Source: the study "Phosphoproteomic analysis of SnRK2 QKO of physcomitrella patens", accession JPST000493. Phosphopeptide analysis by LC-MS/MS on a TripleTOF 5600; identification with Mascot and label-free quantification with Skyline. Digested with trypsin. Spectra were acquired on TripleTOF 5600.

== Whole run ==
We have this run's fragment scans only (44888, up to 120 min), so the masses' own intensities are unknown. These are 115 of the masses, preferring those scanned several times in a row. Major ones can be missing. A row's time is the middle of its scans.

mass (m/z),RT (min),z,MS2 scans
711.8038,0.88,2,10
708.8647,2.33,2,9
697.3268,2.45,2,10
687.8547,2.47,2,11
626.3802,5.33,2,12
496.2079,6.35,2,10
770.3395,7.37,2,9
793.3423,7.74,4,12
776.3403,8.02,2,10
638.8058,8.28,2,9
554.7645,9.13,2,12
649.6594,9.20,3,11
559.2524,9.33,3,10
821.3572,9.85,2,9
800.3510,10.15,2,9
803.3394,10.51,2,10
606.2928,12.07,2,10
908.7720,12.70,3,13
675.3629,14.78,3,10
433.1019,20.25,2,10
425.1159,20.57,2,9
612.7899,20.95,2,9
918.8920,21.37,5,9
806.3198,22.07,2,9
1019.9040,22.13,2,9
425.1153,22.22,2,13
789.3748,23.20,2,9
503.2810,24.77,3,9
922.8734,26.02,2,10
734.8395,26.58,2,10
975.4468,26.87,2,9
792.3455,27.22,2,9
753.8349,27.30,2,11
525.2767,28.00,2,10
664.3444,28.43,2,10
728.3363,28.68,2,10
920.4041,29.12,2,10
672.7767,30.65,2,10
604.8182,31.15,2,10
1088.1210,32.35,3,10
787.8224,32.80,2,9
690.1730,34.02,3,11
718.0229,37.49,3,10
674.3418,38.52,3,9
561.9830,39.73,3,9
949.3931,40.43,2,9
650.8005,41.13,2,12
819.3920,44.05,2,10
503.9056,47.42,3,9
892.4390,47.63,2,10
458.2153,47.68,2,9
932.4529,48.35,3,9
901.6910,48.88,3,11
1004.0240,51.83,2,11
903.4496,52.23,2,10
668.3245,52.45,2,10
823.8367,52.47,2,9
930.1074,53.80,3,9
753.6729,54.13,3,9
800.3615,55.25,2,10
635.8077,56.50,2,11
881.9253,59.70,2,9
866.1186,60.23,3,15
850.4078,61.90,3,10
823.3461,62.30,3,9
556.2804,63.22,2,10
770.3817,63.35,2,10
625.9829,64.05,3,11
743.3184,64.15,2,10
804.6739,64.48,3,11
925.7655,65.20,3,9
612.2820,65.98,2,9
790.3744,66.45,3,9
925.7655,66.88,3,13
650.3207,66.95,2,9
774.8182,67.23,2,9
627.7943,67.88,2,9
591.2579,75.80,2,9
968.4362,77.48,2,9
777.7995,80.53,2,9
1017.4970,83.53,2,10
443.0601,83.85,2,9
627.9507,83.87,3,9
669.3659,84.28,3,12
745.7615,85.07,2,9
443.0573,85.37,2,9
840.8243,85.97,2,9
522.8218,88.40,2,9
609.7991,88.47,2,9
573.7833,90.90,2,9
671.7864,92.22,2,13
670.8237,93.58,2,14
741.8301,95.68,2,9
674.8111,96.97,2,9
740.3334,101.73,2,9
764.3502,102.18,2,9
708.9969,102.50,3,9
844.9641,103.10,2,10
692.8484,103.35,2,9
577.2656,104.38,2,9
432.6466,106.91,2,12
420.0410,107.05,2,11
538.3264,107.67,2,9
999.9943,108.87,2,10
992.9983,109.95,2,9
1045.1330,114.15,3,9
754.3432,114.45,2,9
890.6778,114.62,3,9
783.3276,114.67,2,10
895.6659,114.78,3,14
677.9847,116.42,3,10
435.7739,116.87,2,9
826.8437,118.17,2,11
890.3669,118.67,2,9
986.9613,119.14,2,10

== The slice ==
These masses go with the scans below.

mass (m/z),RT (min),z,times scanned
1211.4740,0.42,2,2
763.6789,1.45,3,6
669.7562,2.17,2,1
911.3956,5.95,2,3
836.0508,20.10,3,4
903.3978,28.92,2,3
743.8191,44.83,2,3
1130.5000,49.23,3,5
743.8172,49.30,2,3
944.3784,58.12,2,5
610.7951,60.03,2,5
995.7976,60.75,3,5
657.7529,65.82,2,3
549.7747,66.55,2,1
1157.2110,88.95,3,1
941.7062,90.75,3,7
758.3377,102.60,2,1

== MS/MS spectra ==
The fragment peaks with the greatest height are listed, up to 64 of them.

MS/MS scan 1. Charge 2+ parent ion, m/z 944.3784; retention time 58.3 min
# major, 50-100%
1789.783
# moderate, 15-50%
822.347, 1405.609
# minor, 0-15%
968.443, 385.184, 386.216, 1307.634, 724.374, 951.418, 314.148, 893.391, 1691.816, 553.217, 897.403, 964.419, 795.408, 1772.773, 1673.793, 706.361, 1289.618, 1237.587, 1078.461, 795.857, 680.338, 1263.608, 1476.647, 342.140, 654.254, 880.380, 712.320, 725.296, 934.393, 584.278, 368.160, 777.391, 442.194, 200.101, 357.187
Ion assignments: 822.347 y6, 654.254 b5-H3PO4, 968.443 b8-H3PO4
Top hit: LDY[Phospho]T[Phospho]VVSKQNEEM[Oxidation]R, 0.30; LDY[Phospho]TVVS[Phospho]KQNEEM[Oxidation]R, 0.25; LDYT[Phospho]VVS[Phospho]KQNEEM[Oxidation]R, 0.05
Same sequence; the site is what is uncertain.

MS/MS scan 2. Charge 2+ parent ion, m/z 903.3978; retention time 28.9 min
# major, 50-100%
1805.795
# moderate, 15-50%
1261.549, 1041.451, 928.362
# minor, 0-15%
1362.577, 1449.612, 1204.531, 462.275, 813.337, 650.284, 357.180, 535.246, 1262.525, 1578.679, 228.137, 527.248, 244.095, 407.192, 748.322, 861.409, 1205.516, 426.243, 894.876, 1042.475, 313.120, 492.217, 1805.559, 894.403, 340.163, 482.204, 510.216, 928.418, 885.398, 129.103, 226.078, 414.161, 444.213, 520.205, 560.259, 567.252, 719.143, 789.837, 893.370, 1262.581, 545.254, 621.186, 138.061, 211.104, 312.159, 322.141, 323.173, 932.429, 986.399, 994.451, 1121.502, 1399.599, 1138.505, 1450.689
Ion assignments: 407.192 y3 +MEK, 535.246 y4 +Q, 650.284 y5 +D, 813.337 y6 +Y, 928.362 y7 +D, 1041.451 y8 +I, 1204.531 y9 +Y, 1261.549 y10 +G, 1362.577 y11 +T, 1449.612 y12 +S, 1578.679 y13 +E, 789.837 y13++, 228.137 b2 +LN, 357.180 b3 +E, 444.213 b4 +S, 545.254 b5 +T, 1399.599 b12, 129.103 y1-H2O, 211.104 b2-NH3, 527.248 b5-H2O, 748.322 b7-NH3, 861.409 b8-NH3, 1138.505 b10-H2O, 894.403 parent-H2O++, 894.876 parent-NH3++, 1805.795 parent, 244.095 internal NE, 322.141 internal TGY
Top hit: LNESTGYIDYDQMEK, 0.99

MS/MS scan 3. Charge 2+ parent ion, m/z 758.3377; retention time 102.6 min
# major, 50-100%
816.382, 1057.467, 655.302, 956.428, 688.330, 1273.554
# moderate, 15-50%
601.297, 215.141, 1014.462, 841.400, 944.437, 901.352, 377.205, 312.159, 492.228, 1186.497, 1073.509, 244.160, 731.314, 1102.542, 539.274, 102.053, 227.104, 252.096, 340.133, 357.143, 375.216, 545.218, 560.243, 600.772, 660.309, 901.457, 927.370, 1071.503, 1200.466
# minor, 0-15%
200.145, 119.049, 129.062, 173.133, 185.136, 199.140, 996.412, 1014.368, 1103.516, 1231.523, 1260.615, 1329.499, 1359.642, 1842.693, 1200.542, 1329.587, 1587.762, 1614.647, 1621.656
Ion assignments: 377.205 y3 +TEK, 492.228 y4 +D, 655.302 y5 +Y, 841.400 y7 +SV, 956.428 y8 +D, 1057.467 y9 +T, 1186.497 y10 +E, 1273.554 y11 +S, 312.159 b3-H2O, 215.141 a2
Top hit: ELSETDSVYDTEK, 0.99

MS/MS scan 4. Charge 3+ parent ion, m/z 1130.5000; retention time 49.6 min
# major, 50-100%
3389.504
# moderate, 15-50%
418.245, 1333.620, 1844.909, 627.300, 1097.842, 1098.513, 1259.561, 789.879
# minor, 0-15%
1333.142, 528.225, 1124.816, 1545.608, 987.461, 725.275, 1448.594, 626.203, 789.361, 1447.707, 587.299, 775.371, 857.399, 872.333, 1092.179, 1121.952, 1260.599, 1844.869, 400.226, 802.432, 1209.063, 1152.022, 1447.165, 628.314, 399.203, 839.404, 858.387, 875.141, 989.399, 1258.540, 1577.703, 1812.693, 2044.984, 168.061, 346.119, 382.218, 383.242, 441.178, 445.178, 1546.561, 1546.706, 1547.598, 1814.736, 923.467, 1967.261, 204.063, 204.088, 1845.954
Ion assignments: 587.299 y5, 802.432 y7 +SK, 1577.703 y15, 789.361 y15++, 1844.869 y18 +PAV, 987.461 y19++ +E, 2044.984 y20 +A, 1152.022 y22++ +EE, 1209.063 y23++ +N, 1259.561 y24++ +T, 1447.165 y27++ +EVF, 626.203 b5, 725.275 b6 +V, 872.333 b7 +F, 1545.608 b13, 1546.706 y29-NH3++, 528.225 b5-H3PO4, 627.300 b6-H3PO4, 1097.842 parent-H3PO4+++, 1124.816 parent-NH3+++, 346.119 internal SEE
Top hit: S[Phospho]LSEEVFTNEEAEPAVGTENASTDSKPDEVK, 0.60; SLS[Phospho]EEVFTNEEAEPAVGTENASTDSKPDEVK, 0.25
Same sequence; the site is what is uncertain.

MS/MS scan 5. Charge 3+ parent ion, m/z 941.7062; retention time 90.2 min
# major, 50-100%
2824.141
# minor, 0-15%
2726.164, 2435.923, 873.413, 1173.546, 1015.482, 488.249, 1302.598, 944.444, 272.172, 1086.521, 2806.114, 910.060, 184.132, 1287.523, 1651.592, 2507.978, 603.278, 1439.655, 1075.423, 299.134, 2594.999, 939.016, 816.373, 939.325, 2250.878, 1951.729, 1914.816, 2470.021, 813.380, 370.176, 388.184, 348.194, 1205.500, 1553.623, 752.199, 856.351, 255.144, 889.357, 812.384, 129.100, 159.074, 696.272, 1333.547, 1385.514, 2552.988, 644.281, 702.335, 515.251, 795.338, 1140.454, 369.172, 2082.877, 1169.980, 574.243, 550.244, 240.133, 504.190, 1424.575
Ion assignments: 348.194 y3 +NSK, 550.244 y5 +SD, 2435.923 y22, 159.074 b2 +SA, 388.184 b5 +ASA, 574.243 b7 +GE, 1205.500 b13, 299.134 b4-H2O, 370.176 b5-H2O, 1287.523 b14-NH3
Top hit: SAASAGETSDEAQVES[Phospho]DGEKEDSDNSK, 0.40; SAASAGETS[Phospho]DEAQVESDGEKEDSDNSK, 0.10; SAASAGET[Phospho]SDEAQVESDGEKEDSDNSK, 0.05
Same sequence; the site is what is uncertain.

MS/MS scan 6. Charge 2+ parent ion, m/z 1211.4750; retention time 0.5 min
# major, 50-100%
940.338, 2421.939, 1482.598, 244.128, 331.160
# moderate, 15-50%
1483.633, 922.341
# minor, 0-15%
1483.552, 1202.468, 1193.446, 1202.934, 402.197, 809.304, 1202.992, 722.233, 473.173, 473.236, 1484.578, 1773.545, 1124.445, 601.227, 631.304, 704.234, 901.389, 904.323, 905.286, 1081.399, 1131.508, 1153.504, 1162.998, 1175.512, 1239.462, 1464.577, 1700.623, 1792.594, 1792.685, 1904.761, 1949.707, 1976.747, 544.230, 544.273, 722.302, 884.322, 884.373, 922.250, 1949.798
Ion assignments: 244.128 y2 +PQ, 331.160 y3 +S, 402.197 y4 +A, 473.236 y5 +A, 544.273 y6 +A, 631.304 y7 +S, 1131.508 y12, 1482.598 y15 +PSS[Phospho], 809.304 b8, 940.338 b9 +M, 1949.707 b19, 1464.577 y15-H2O, 922.341 b9-H2O, 1193.446 b12-H3PO4, 1202.468 parent-H2O++, 2421.939 parent
Top hit: GPYSSDDSMPSS[Phospho]PTSNTSAAASPQ, 0.80; GPYSSDDSMPS[Phospho]SPTSNTSAAASPQ, 0.10
Same sequence; the site is what is uncertain.

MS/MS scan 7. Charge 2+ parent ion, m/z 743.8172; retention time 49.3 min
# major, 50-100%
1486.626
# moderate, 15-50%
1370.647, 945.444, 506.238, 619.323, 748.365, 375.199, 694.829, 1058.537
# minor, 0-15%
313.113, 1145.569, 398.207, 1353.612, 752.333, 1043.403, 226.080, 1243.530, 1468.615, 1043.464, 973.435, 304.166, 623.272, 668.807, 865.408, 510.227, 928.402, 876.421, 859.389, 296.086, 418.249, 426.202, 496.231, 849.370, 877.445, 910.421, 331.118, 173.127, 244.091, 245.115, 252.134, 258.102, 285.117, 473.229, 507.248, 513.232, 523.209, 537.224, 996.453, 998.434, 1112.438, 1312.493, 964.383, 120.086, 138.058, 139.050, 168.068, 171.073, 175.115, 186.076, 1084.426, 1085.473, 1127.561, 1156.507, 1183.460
Ion assignments: 304.166 y2 +ER, 375.199 y3 +A, 506.238 y4 +M, 619.323 y5 +L, 748.365 y6 +E, 876.421 y7 +Q, 1043.403 y8 +S[Phospho], 1156.507 y9 +L, 1243.530 y10 +S, 244.091 b2 +EN, 1112.438 b9, 1183.460 b10 +A, 1312.493 b11 +E, 859.389 y7-NH3, 945.444 y8-H3PO4, 473.229 y8-H3PO4++, 1058.537 y9-H3PO4, 1145.569 y10-H3PO4, 226.080 b2-H2O, 313.113 b3-H2O, 426.202 b4-H2O, 513.232 b5-H3PO4, 964.383 b8-NH3, 1085.473 b10-H3PO4, 694.829 parent-H3PO4++, 1486.626 parent
Top hit: ENSLS[Phospho]QELMAER, 0.99

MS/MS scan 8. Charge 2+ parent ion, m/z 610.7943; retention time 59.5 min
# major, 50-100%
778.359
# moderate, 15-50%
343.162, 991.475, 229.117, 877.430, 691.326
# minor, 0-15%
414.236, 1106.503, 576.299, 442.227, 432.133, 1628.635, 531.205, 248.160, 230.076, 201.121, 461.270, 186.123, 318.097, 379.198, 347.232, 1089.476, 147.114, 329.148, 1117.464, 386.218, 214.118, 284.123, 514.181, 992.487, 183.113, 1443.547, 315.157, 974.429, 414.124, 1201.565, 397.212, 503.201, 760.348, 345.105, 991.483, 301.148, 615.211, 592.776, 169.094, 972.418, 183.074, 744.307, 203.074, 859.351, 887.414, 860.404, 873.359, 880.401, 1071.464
Ion assignments: none
Top hit: no reliable match
A peptide near this m/z would explain some peaks: LDNVSDDNVTK [z=2] - 147.114 y1, 229.117 b2, 248.160 y2, 343.162 b3, 442.227 b4, 461.270 y4, 576.299 y5, 691.326 y6, 778.359 y7, 873.359 b8, 877.430 y8, 991.475 y9, 1106.503 y10

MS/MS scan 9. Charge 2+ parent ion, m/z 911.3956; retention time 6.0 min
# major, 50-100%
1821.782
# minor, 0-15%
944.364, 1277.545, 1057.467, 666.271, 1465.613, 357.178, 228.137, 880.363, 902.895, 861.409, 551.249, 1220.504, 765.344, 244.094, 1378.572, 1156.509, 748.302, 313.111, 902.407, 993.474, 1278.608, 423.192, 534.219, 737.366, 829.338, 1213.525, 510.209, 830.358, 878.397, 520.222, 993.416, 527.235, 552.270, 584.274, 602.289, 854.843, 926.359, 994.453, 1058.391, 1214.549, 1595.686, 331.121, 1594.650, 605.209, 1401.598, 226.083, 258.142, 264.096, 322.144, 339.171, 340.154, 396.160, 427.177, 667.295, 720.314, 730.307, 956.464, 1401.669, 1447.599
Relative to scan 2, the neutral mass is about 16.00 Da heavier. Shared peaks include scan 2's b2 and b3. Shifted by that mass: scan 2's y3 to 423.192, y4 to 551.249, y5 to 666.271, y6 to 829.338, y7 to 944.364.
Ion assignments: 423.192 y3 +M[Oxidation]EK, 551.249 y4 +Q, 666.271 y5 +D, 829.338 y6 +Y, 944.364 y7 +D, 1057.467 y8 +I, 1220.504 y9 +Y, 1277.545 y10 +G, 1378.572 y11 +T, 1465.613 y12 +S, 1594.650 y13 +E, 854.843 y14++ +N, 228.137 b2 +LN, 357.178 b3 +E, 602.289 b6 +STG, 765.344 b7 +Y, 1156.509 b10 +IDY, 258.142 y2-H2O, 534.219 y4-NH3, 880.363 y7-CH4SO, 926.359 y7-H2O, 520.222 y8-H2O++, 1447.599 y12-H2O, 339.171 b3-H2O, 340.154 b3-NH3, 427.177 b4-NH3, 584.274 b6-H2O, 748.302 b7-NH3, 861.409 b8-NH3, 902.407 parent-H2O++, 902.895 parent-NH3++, 1821.782 parent, 226.083 internal NE-H2O, 244.094 internal NE
Top hit: LNESTGYIDYDQM[Oxidation]EK, 0.99

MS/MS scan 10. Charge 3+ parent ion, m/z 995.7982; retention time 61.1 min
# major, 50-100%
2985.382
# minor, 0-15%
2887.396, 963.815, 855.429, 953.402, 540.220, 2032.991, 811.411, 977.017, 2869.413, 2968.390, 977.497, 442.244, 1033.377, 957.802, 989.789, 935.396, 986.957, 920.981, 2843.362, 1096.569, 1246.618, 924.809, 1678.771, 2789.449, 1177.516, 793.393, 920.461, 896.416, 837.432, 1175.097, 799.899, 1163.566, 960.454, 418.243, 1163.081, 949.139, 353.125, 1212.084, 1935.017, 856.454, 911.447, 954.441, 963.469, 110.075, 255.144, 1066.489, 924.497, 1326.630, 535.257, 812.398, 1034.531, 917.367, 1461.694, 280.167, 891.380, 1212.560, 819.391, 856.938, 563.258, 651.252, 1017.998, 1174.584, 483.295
Ion assignments: 540.220 y4, 953.402 y8, 1066.489 y9 +I, 1212.084 y21++, 353.125 b3 +KGS[Phospho], 563.258 b5 +PL, 1678.771 b15, 896.416 b16++ +I, 960.454 b17++ +Q, 2032.991 b18 +I, 442.244 y4-H3PO4, 651.252 y5-NH3, 855.429 y8-H3PO4, 935.396 y8-H2O, 1096.569 y10-H3PO4, 1177.516 y10-NH3, 1163.081 y21-H3PO4++, 255.144 b3-H3PO4, 911.447 b17-H3PO4++, 1935.017 b18-H3PO4, 1174.584 b22-H3PO4++, 989.789 parent-H2O+++, 2985.382 parent
Top hit: KGS[Phospho]PLPSSYTLDSQHIQIPTSQPTS[Phospho]R, 0.65; KGS[Phospho]PLPSSYTLDSQHIQIPTSQPT[Phospho]SR, 0.25
Same sequence; the site is what is uncertain.

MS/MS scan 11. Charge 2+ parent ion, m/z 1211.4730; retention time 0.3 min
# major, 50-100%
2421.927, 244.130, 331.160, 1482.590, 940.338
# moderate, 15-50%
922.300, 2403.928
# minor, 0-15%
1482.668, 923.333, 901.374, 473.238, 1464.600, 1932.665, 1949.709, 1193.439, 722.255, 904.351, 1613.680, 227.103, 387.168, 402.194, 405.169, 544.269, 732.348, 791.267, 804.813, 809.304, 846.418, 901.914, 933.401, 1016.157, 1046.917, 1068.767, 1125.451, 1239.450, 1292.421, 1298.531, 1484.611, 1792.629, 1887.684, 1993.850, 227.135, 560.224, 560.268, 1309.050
Ion assignments: 244.130 y2 +PQ, 331.160 y3 +S, 402.194 y4 +A, 473.238 y5 +A, 544.269 y6 +A, 732.348 y8 +TS, 1298.531 y13, 1482.590 y15 +PS, 1613.680 y16 +M, 405.169 b4, 722.255 b7 +SDD, 809.304 b8 +S, 940.338 b9 +M, 1949.709 b19, 227.103 y2-NH3, 1464.600 y15-H2O, 387.168 b4-H2O, 1193.439 b12-H3PO4, 1932.665 b19-NH3, 2421.927 parent
Top hit: GPYSSDDSMPSS[Phospho]PTSNTSAAASPQ, 0.80; GPYSSDDSMPSSPTS[Phospho]NTSAAASPQ, 0.10
Same sequence; the site is what is uncertain.

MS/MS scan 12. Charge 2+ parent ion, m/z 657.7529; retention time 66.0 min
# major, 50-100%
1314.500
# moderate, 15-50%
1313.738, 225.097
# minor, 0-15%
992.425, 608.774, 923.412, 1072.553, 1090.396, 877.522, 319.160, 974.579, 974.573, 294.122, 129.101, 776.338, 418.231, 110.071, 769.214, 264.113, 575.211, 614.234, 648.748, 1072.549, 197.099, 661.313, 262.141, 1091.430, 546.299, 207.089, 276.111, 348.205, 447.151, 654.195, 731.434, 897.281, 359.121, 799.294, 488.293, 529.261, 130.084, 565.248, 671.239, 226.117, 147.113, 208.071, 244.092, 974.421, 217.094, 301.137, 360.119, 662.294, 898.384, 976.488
Ion assignments: 147.113 y1 +K, 262.141 y2 +D, 319.160 y3 +G, 418.231 y4 +V, 546.299 y5 +Q, 661.313 y6 +D, 776.338 y7 +D, 923.412 y8 +F, 1090.396 y9 +S[Phospho], 614.234 y10++ +H, 225.097 b2 +SH, 654.195 b5 +S[Phospho]FD, 769.214 b6 +D, 897.281 b7 +Q, 129.101 y1-H2O, 130.084 y1-NH3, 529.261 y5-NH3, 992.425 y9-H3PO4, 565.248 y10-H3PO4++, 207.089 b2-H2O, 294.122 b3-H3PO4, 671.239 b6-H3PO4, 799.294 b7-H3PO4, 898.384 b8-H3PO4, 608.774 parent-H3PO4++, 648.748 parent-H2O++, 1314.500 parent, 359.121 internal DDQ, 110.071 imm H
Top hit: SHS[Phospho]FDDQVGDK, 0.99

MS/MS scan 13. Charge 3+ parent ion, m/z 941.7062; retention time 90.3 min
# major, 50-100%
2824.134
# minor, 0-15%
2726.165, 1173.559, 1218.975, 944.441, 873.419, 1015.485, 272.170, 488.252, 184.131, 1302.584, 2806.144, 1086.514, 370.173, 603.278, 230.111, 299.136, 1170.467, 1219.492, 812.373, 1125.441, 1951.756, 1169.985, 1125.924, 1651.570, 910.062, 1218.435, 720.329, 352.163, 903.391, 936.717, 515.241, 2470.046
Ion assignments: 1125.441 y20++, 230.111 b3 +SAA, 299.136 b4-H2O, 370.173 b5-H2O
Top hit: SAASAGETSDEAQVESDGEKEDSDNS[Phospho]K, 0.20; SAASAGETSDEAQVESDGEKEDS[Phospho]DNSK, 0.15; SAASAGETSDEAQVES[Phospho]DGEKEDSDNSK, 0.10; SAASAGETS[Phospho]DEAQVESDGEKEDSDNSK, 0.05
Same sequence; the site is what is uncertain.

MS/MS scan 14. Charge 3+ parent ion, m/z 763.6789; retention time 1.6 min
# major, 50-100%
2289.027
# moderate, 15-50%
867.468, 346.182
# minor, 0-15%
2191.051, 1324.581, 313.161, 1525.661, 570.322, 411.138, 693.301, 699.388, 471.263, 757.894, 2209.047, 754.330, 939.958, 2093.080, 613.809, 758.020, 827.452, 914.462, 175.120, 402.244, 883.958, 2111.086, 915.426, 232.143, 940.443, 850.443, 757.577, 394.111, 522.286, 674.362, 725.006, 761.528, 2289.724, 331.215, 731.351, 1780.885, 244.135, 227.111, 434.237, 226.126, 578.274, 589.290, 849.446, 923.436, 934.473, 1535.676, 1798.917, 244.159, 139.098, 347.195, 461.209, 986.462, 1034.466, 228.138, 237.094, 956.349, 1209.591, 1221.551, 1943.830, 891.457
Ion assignments: 175.120 y1 +R, 346.182 y3 +GN, 461.209 y4 +D, 867.468 y8, 434.237 y8++, 1034.466 y9 +S[Phospho], 1535.676 y14, 939.958 y17++ +PFV, 411.138 b3 +SRS[Phospho], 754.330 b6 +PFV, 1943.830 b17, 849.446 y8-H2O, 850.443 y8-NH3, 1780.885 y17-H3PO4, 226.126 b2-H2O, 227.111 b2-NH3, 313.161 b3-H3PO4, 394.111 b3-NH3, 1324.581 b12-H3PO4, 923.436 b17-H3PO4++, 2289.027 parent
Top hit: SRS[Phospho]PFVSNGSRS[Phospho]PPLVDGNR, 0.75; S[Phospho]RSPFVSNGSRS[Phospho]PPLVDGNR, 0.10
Same sequence; the site is what is uncertain.

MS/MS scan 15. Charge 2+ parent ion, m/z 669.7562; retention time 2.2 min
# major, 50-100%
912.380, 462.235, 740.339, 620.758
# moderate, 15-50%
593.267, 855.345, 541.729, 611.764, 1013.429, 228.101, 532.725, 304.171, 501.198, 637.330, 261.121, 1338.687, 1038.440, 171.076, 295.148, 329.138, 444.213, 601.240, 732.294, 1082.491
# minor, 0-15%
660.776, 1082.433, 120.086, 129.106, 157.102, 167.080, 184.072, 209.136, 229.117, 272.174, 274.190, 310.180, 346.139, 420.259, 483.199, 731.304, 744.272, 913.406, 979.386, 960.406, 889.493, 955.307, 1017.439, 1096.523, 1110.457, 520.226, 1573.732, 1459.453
Ion assignments: 593.267 y5, 740.339 y6 +F, 912.380 y8 +GD, 1013.429 y9 +T, 444.213 y4-H2O, 541.729 y10-H3PO4++, 501.198 b6-H3PO4, 620.758 parent-H3PO4++
Top hit: SAS[Phospho]TGDFMSAER, 0.90; S[Phospho]ASTGDFMSAER, 0.10
Same sequence; the site is what is uncertain.

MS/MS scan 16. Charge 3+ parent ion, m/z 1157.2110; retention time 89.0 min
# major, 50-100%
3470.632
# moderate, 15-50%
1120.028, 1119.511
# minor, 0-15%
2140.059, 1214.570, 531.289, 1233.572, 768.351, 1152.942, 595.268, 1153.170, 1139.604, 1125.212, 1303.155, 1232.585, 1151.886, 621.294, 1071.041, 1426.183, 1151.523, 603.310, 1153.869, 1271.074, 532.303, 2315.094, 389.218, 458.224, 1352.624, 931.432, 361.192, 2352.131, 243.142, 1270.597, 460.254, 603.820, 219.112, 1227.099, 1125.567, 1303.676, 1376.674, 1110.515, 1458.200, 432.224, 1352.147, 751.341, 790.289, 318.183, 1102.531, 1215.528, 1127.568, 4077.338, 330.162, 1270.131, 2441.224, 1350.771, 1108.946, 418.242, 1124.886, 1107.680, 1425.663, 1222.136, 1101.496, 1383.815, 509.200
Ion assignments: 595.268 y4, 1270.131 y25++, 330.162 b3 +LES, 458.224 b4 +Q, 621.294 b5 +Y, 768.351 b6 +F, 931.432 b7 +Y, 1119.511 b9 +ST, 1232.585 b10 +I, 1107.680 y10-H3PO4, 1350.771 y13-H3PO4, 2140.059 y22-H3PO4, 1110.515 y22-H2O++, 2441.224 y25-H3PO4, 751.341 b6-NH3, 1101.496 b9-H2O, 1214.570 b10-H2O, 1151.523 parent-NH3+++
Top hit: LESQYFYSTIPSSSDSGGDATAPILTSVPS[Phospho]RR, 0.80

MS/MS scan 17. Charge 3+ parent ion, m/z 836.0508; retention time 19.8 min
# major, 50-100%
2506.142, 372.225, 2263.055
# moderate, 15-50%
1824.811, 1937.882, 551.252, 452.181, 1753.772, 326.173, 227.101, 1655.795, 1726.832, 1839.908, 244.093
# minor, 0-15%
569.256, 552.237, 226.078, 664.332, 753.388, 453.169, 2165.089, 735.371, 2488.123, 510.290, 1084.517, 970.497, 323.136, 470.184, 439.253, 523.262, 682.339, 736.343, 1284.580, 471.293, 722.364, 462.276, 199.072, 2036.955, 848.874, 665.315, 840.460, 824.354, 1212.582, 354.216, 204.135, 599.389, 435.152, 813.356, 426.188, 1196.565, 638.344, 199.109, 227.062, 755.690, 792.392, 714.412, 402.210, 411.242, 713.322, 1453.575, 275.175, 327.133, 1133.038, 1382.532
Ion assignments: 204.135 y2 +GK, 275.175 y3 +A, 372.225 y4 +P, 471.293 y5 +V, 599.389 y6 +K, 714.412 y7 +D, 813.356 y15++, 848.874 y16++ +A, 1753.772 y17 +G, 1824.811 y18 +A, 1937.882 y19 +L, 2036.955 y20 +V, 2263.055 y22 +PE, 244.093 b2 +EN, 470.184 b4 +PE, 569.256 b5 +V, 682.339 b6 +L, 753.388 b7 +A, 1196.565 b12, 354.216 y4-H2O, 840.460 y9-H3PO4, 1084.517 y11-H3PO4, 1212.582 y12-H3PO4, 1655.795 y17-H3PO4, 1726.832 y18-H3PO4, 1839.908 y19-H3PO4, 2165.089 y22-H3PO4, 226.078 b2-H2O, 323.136 b3-H2O, 452.181 b4-H2O, 453.169 b4-NH3, 551.252 b5-H2O, 552.237 b5-NH3, 664.332 b6-H2O, 665.315 b6-NH3, 735.371 b7-H2O, 736.343 b7-NH3, 792.392 b8-H2O, 2506.142 parent, 199.109 internal PE-CO, 227.101 internal PE, 326.173 internal PEV, 439.253 internal PEVL, 510.290 internal PEVLA
Top hit: ENPEVLAGAESVQDEGS[Phospho]DKVPAGK, 0.95; ENPEVLAGAES[Phospho]VQDEGSDKVPAGK, 0.05
Same sequence; the site is what is uncertain.

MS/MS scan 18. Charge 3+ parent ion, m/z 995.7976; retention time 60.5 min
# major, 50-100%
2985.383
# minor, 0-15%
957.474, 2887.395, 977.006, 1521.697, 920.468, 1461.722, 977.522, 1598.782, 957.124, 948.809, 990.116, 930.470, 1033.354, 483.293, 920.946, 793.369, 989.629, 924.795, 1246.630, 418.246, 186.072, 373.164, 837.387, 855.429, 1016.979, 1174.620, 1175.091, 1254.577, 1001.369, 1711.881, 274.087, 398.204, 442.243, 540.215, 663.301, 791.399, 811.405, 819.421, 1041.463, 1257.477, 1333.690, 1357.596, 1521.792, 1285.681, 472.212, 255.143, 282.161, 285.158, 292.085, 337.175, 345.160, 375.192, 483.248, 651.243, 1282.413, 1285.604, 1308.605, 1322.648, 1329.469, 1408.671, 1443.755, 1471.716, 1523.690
Ion assignments: 540.215 y4, 1308.605 y22++, 483.293 b5, 1246.630 b12, 1461.722 b14 +SQ, 1598.782 b15 +H, 1711.881 b16 +I, 920.468 b17++ +Q, 977.006 b18++ +I, 1322.648 b24++, 442.243 y4-H3PO4, 651.243 y5-NH3, 1257.477 y10-NH3, 255.143 b3-H2O, 282.161 b6-NH3++, 990.116 parent-NH3+++, 2985.383 parent
Top hit: KGSPLPSSYTLDSQHIQIPTS[Phospho]QPTS[Phospho]R, 0.40; KGSPLPSSYTLDSQHIQIPT[Phospho]SQPTS[Phospho]R, 0.25; KGSPLPSSYTLDSQHIQIPTS[Phospho]QPT[Phospho]SR, 0.15; KGSPLPSSYTLDSQHIQIPT[Phospho]SQPT[Phospho]SR, 0.10
Same sequence; the site is what is uncertain.

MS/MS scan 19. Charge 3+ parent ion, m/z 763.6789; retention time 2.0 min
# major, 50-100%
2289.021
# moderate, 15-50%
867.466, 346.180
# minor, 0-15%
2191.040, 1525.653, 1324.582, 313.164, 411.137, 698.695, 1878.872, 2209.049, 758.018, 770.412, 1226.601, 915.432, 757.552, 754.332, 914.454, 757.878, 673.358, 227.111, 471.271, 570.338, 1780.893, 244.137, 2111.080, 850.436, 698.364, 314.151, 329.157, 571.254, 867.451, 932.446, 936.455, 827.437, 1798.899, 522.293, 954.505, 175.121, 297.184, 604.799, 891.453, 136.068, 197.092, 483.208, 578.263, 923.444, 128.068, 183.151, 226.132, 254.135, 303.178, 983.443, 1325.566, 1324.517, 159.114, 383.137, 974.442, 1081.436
Ion assignments: 175.121 y1 +R, 346.180 y3 +GN, 673.358 y6 +LVD, 770.412 y7 +P, 867.466 y8 +P, 954.505 y9 +S, 1878.872 y17, 244.137 b2 +SR, 411.137 b3 +S[Phospho], 754.332 b6 +PFV, 329.157 y3-NH3, 850.436 y8-NH3, 1780.893 y17-H3PO4, 974.442 y18-H3PO4++, 226.132 b2-H2O, 227.111 b2-NH3, 313.164 b3-H3PO4, 914.454 b9-H3PO4, 1081.436 b10-H3PO4, 1324.582 b12-H3PO4, 923.444 b17-H3PO4++, 383.137 a3, 522.293 internal PPLVD
Top hit: SRS[Phospho]PFVSNGS[Phospho]RSPPLVDGNR, 0.65; SRS[Phospho]PFVSNGSRS[Phospho]PPLVDGNR, 0.15; SRS[Phospho]PFVS[Phospho]NGSRSPPLVDGNR, 0.15
Same sequence; the site is what is uncertain.

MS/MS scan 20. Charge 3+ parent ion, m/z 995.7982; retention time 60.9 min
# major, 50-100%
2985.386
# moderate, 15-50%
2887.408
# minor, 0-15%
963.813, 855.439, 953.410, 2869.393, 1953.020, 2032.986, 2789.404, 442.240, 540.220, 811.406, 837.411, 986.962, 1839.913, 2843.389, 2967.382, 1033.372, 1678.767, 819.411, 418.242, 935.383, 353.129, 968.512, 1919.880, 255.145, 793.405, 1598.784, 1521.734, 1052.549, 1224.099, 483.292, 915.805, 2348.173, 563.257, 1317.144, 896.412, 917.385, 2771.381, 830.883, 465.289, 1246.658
Ion assignments: 540.220 y4, 953.410 y8, 1317.144 y23++, 563.257 b5, 1678.767 b15, 896.412 b16++ +I, 1919.880 b17 +Q, 2032.986 b18 +I, 442.240 y4-H3PO4, 855.439 y8-H3PO4, 935.383 y8-H2O, 968.512 y9-H3PO4, 255.145 b3-H3PO4, 465.289 b5-H3PO4, 830.883 b15-H2O++, 2348.173 b22-H3PO4, 2985.386 parent
Top hit: KGS[Phospho]PLPSSYTLDSQHIQIPTSQPTS[Phospho]R, 0.35; KGSPLPSSY[Phospho]TLDSQHIQIPTSQPTS[Phospho]R, 0.20; KGS[Phospho]PLPSSYTLDSQHIQIPTSQPT[Phospho]SR, 0.15; KGSPLPSSY[Phospho]TLDSQHIQIPTSQPT[Phospho]SR, 0.10
Same sequence; the site is what is uncertain.

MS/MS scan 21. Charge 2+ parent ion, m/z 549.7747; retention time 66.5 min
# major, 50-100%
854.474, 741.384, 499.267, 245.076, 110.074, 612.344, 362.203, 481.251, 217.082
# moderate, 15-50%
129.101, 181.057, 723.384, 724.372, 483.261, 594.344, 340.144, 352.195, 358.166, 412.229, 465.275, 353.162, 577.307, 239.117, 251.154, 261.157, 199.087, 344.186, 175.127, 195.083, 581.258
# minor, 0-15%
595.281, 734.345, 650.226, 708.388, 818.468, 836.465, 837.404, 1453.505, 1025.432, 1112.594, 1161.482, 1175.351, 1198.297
Ion assignments: 261.157 y2 +NK, 362.203 y3 +T, 499.267 y4 +H, 612.344 y5 +I, 741.384 y6 +E, 854.474 y7 +L, 245.076 b2 +DE, 358.166 b3 +L, 129.101 y1-H2O, 344.186 y3-H2O, 481.251 y4-H2O, 594.344 y5-H2O, 723.384 y6-H2O, 724.372 y6-NH3, 836.465 y7-H2O, 483.261 y8-H2O++, 340.144 b3-H2O, 217.082 a2, 352.195 internal IHT, 110.074 imm H
Top hit: DELEIHTNK, 0.99

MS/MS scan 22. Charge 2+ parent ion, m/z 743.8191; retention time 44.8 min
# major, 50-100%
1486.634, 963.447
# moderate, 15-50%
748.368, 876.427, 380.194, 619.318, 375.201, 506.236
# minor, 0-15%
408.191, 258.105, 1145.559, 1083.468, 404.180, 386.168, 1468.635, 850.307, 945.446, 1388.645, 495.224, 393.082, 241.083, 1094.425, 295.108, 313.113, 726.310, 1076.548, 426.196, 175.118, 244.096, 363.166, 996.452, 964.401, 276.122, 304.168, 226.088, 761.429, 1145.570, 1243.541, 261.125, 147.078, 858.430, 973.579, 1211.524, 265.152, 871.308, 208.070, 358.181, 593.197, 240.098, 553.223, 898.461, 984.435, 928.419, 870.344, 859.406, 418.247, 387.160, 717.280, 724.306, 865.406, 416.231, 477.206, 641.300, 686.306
The same precursor as scan 7, but 4 min earlier. A modification may sit on another residue here, which would move the fragments between the two sites. The peaks in common include scan 7's b2, y2, y3, y4, y5, y6, y7 and y10.
Ion assignments: 175.118 y1 +R, 304.168 y2 +E, 375.201 y3 +A, 506.236 y4 +M, 619.318 y5 +L, 748.368 y6 +E, 876.427 y7 +Q, 963.447 y8 +S, 1076.548 y9 +L, 1243.541 y10 +S[Phospho], 244.096 b2 +EN, 858.430 y7-H2O, 859.406 y7-NH3, 945.446 y8-H2O, 1145.559 y10-H3PO4, 313.113 b3-H3PO4, 393.082 b3-H2O, 426.196 b4-H3PO4, 593.197 b5-H2O, 641.300 b6-H3PO4, 850.307 b7-H2O, 1094.425 b9-H2O, 1486.634 parent
Top hit: ENS[Phospho]LSQELMAER, 0.99

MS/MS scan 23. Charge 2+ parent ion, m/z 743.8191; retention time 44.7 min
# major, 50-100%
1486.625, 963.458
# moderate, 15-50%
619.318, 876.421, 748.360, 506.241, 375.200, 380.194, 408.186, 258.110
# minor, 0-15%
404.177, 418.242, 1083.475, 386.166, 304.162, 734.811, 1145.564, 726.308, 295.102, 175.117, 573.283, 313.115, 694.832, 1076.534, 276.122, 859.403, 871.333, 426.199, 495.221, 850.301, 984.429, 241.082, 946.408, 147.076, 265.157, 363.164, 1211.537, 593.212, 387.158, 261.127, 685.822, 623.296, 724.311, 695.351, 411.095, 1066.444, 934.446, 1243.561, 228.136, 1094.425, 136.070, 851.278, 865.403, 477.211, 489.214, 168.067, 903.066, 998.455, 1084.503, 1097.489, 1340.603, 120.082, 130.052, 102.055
Same precursor as scan 22 and at about the same time. Recurring here: that scan's y3, y4, y5, y6, y7, y8, y9 and y10.
Ion assignments: 175.117 y1 +R, 304.162 y2 +E, 375.200 y3 +A, 506.241 y4 +M, 619.318 y5 +L, 748.360 y6 +E, 876.421 y7 +Q, 963.458 y8 +S, 1076.534 y9 +L, 1243.561 y10 +S[Phospho], 411.095 b3 +ENS[Phospho], 489.214 y4-NH3, 859.403 y7-NH3, 1145.564 y10-H3PO4, 573.283 y10-H3PO4++, 313.115 b3-H3PO4, 426.199 b4-H3PO4, 850.301 b7-H2O, 851.278 b7-NH3, 1094.425 b9-H2O, 102.055 a1, 694.832 parent-H3PO4++, 734.811 parent-H2O++, 1486.625 parent, 258.110 internal QE
Top hit: ENS[Phospho]LSQELMAER, 0.99

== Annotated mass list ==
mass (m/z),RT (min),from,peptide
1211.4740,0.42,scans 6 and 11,GPYSSDDSMPSS[Phospho]PTSNTSAAASPQ (site uncertain)
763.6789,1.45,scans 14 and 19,SRS[Phospho]PFVSNGSRS[Phospho]PPLVDGNR (site uncertain)
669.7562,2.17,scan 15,SAS[Phospho]TGDFMSAER (site uncertain)
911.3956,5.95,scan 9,LNESTGYIDYDQM[Oxidation]EK
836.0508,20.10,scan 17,ENPEVLAGAESVQDEGS[Phospho]DKVPAGK (site uncertain)
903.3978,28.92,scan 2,LNESTGYIDYDQMEK
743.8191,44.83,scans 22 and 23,ENS[Phospho]LSQELMAER
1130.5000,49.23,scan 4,S[Phospho]LSEEVFTNEEAEPAVGTENASTDSKPDEVK (site uncertain)
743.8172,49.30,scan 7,ENSLS[Phospho]QELMAER
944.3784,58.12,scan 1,LDY[Phospho]T[Phospho]VVSKQNEEM[Oxidation]R (only a guess)
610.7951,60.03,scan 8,unassigned
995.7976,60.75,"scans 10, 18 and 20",KGS[Phospho]PLPSSYTLDSQHIQIPTSQPTS[Phospho]R (site uncertain)
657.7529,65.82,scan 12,SHS[Phospho]FDDQVGDK
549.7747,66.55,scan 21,DELEIHTNK
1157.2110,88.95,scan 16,LESQYFYSTIPSSSDSGGDATAPILTSVPS[Phospho]RR (uncertain)
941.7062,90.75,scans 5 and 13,SAASAGETSDEAQVES[Phospho]DGEKEDSDNSK (only a guess)
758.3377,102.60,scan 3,ELSETDSVYDTEK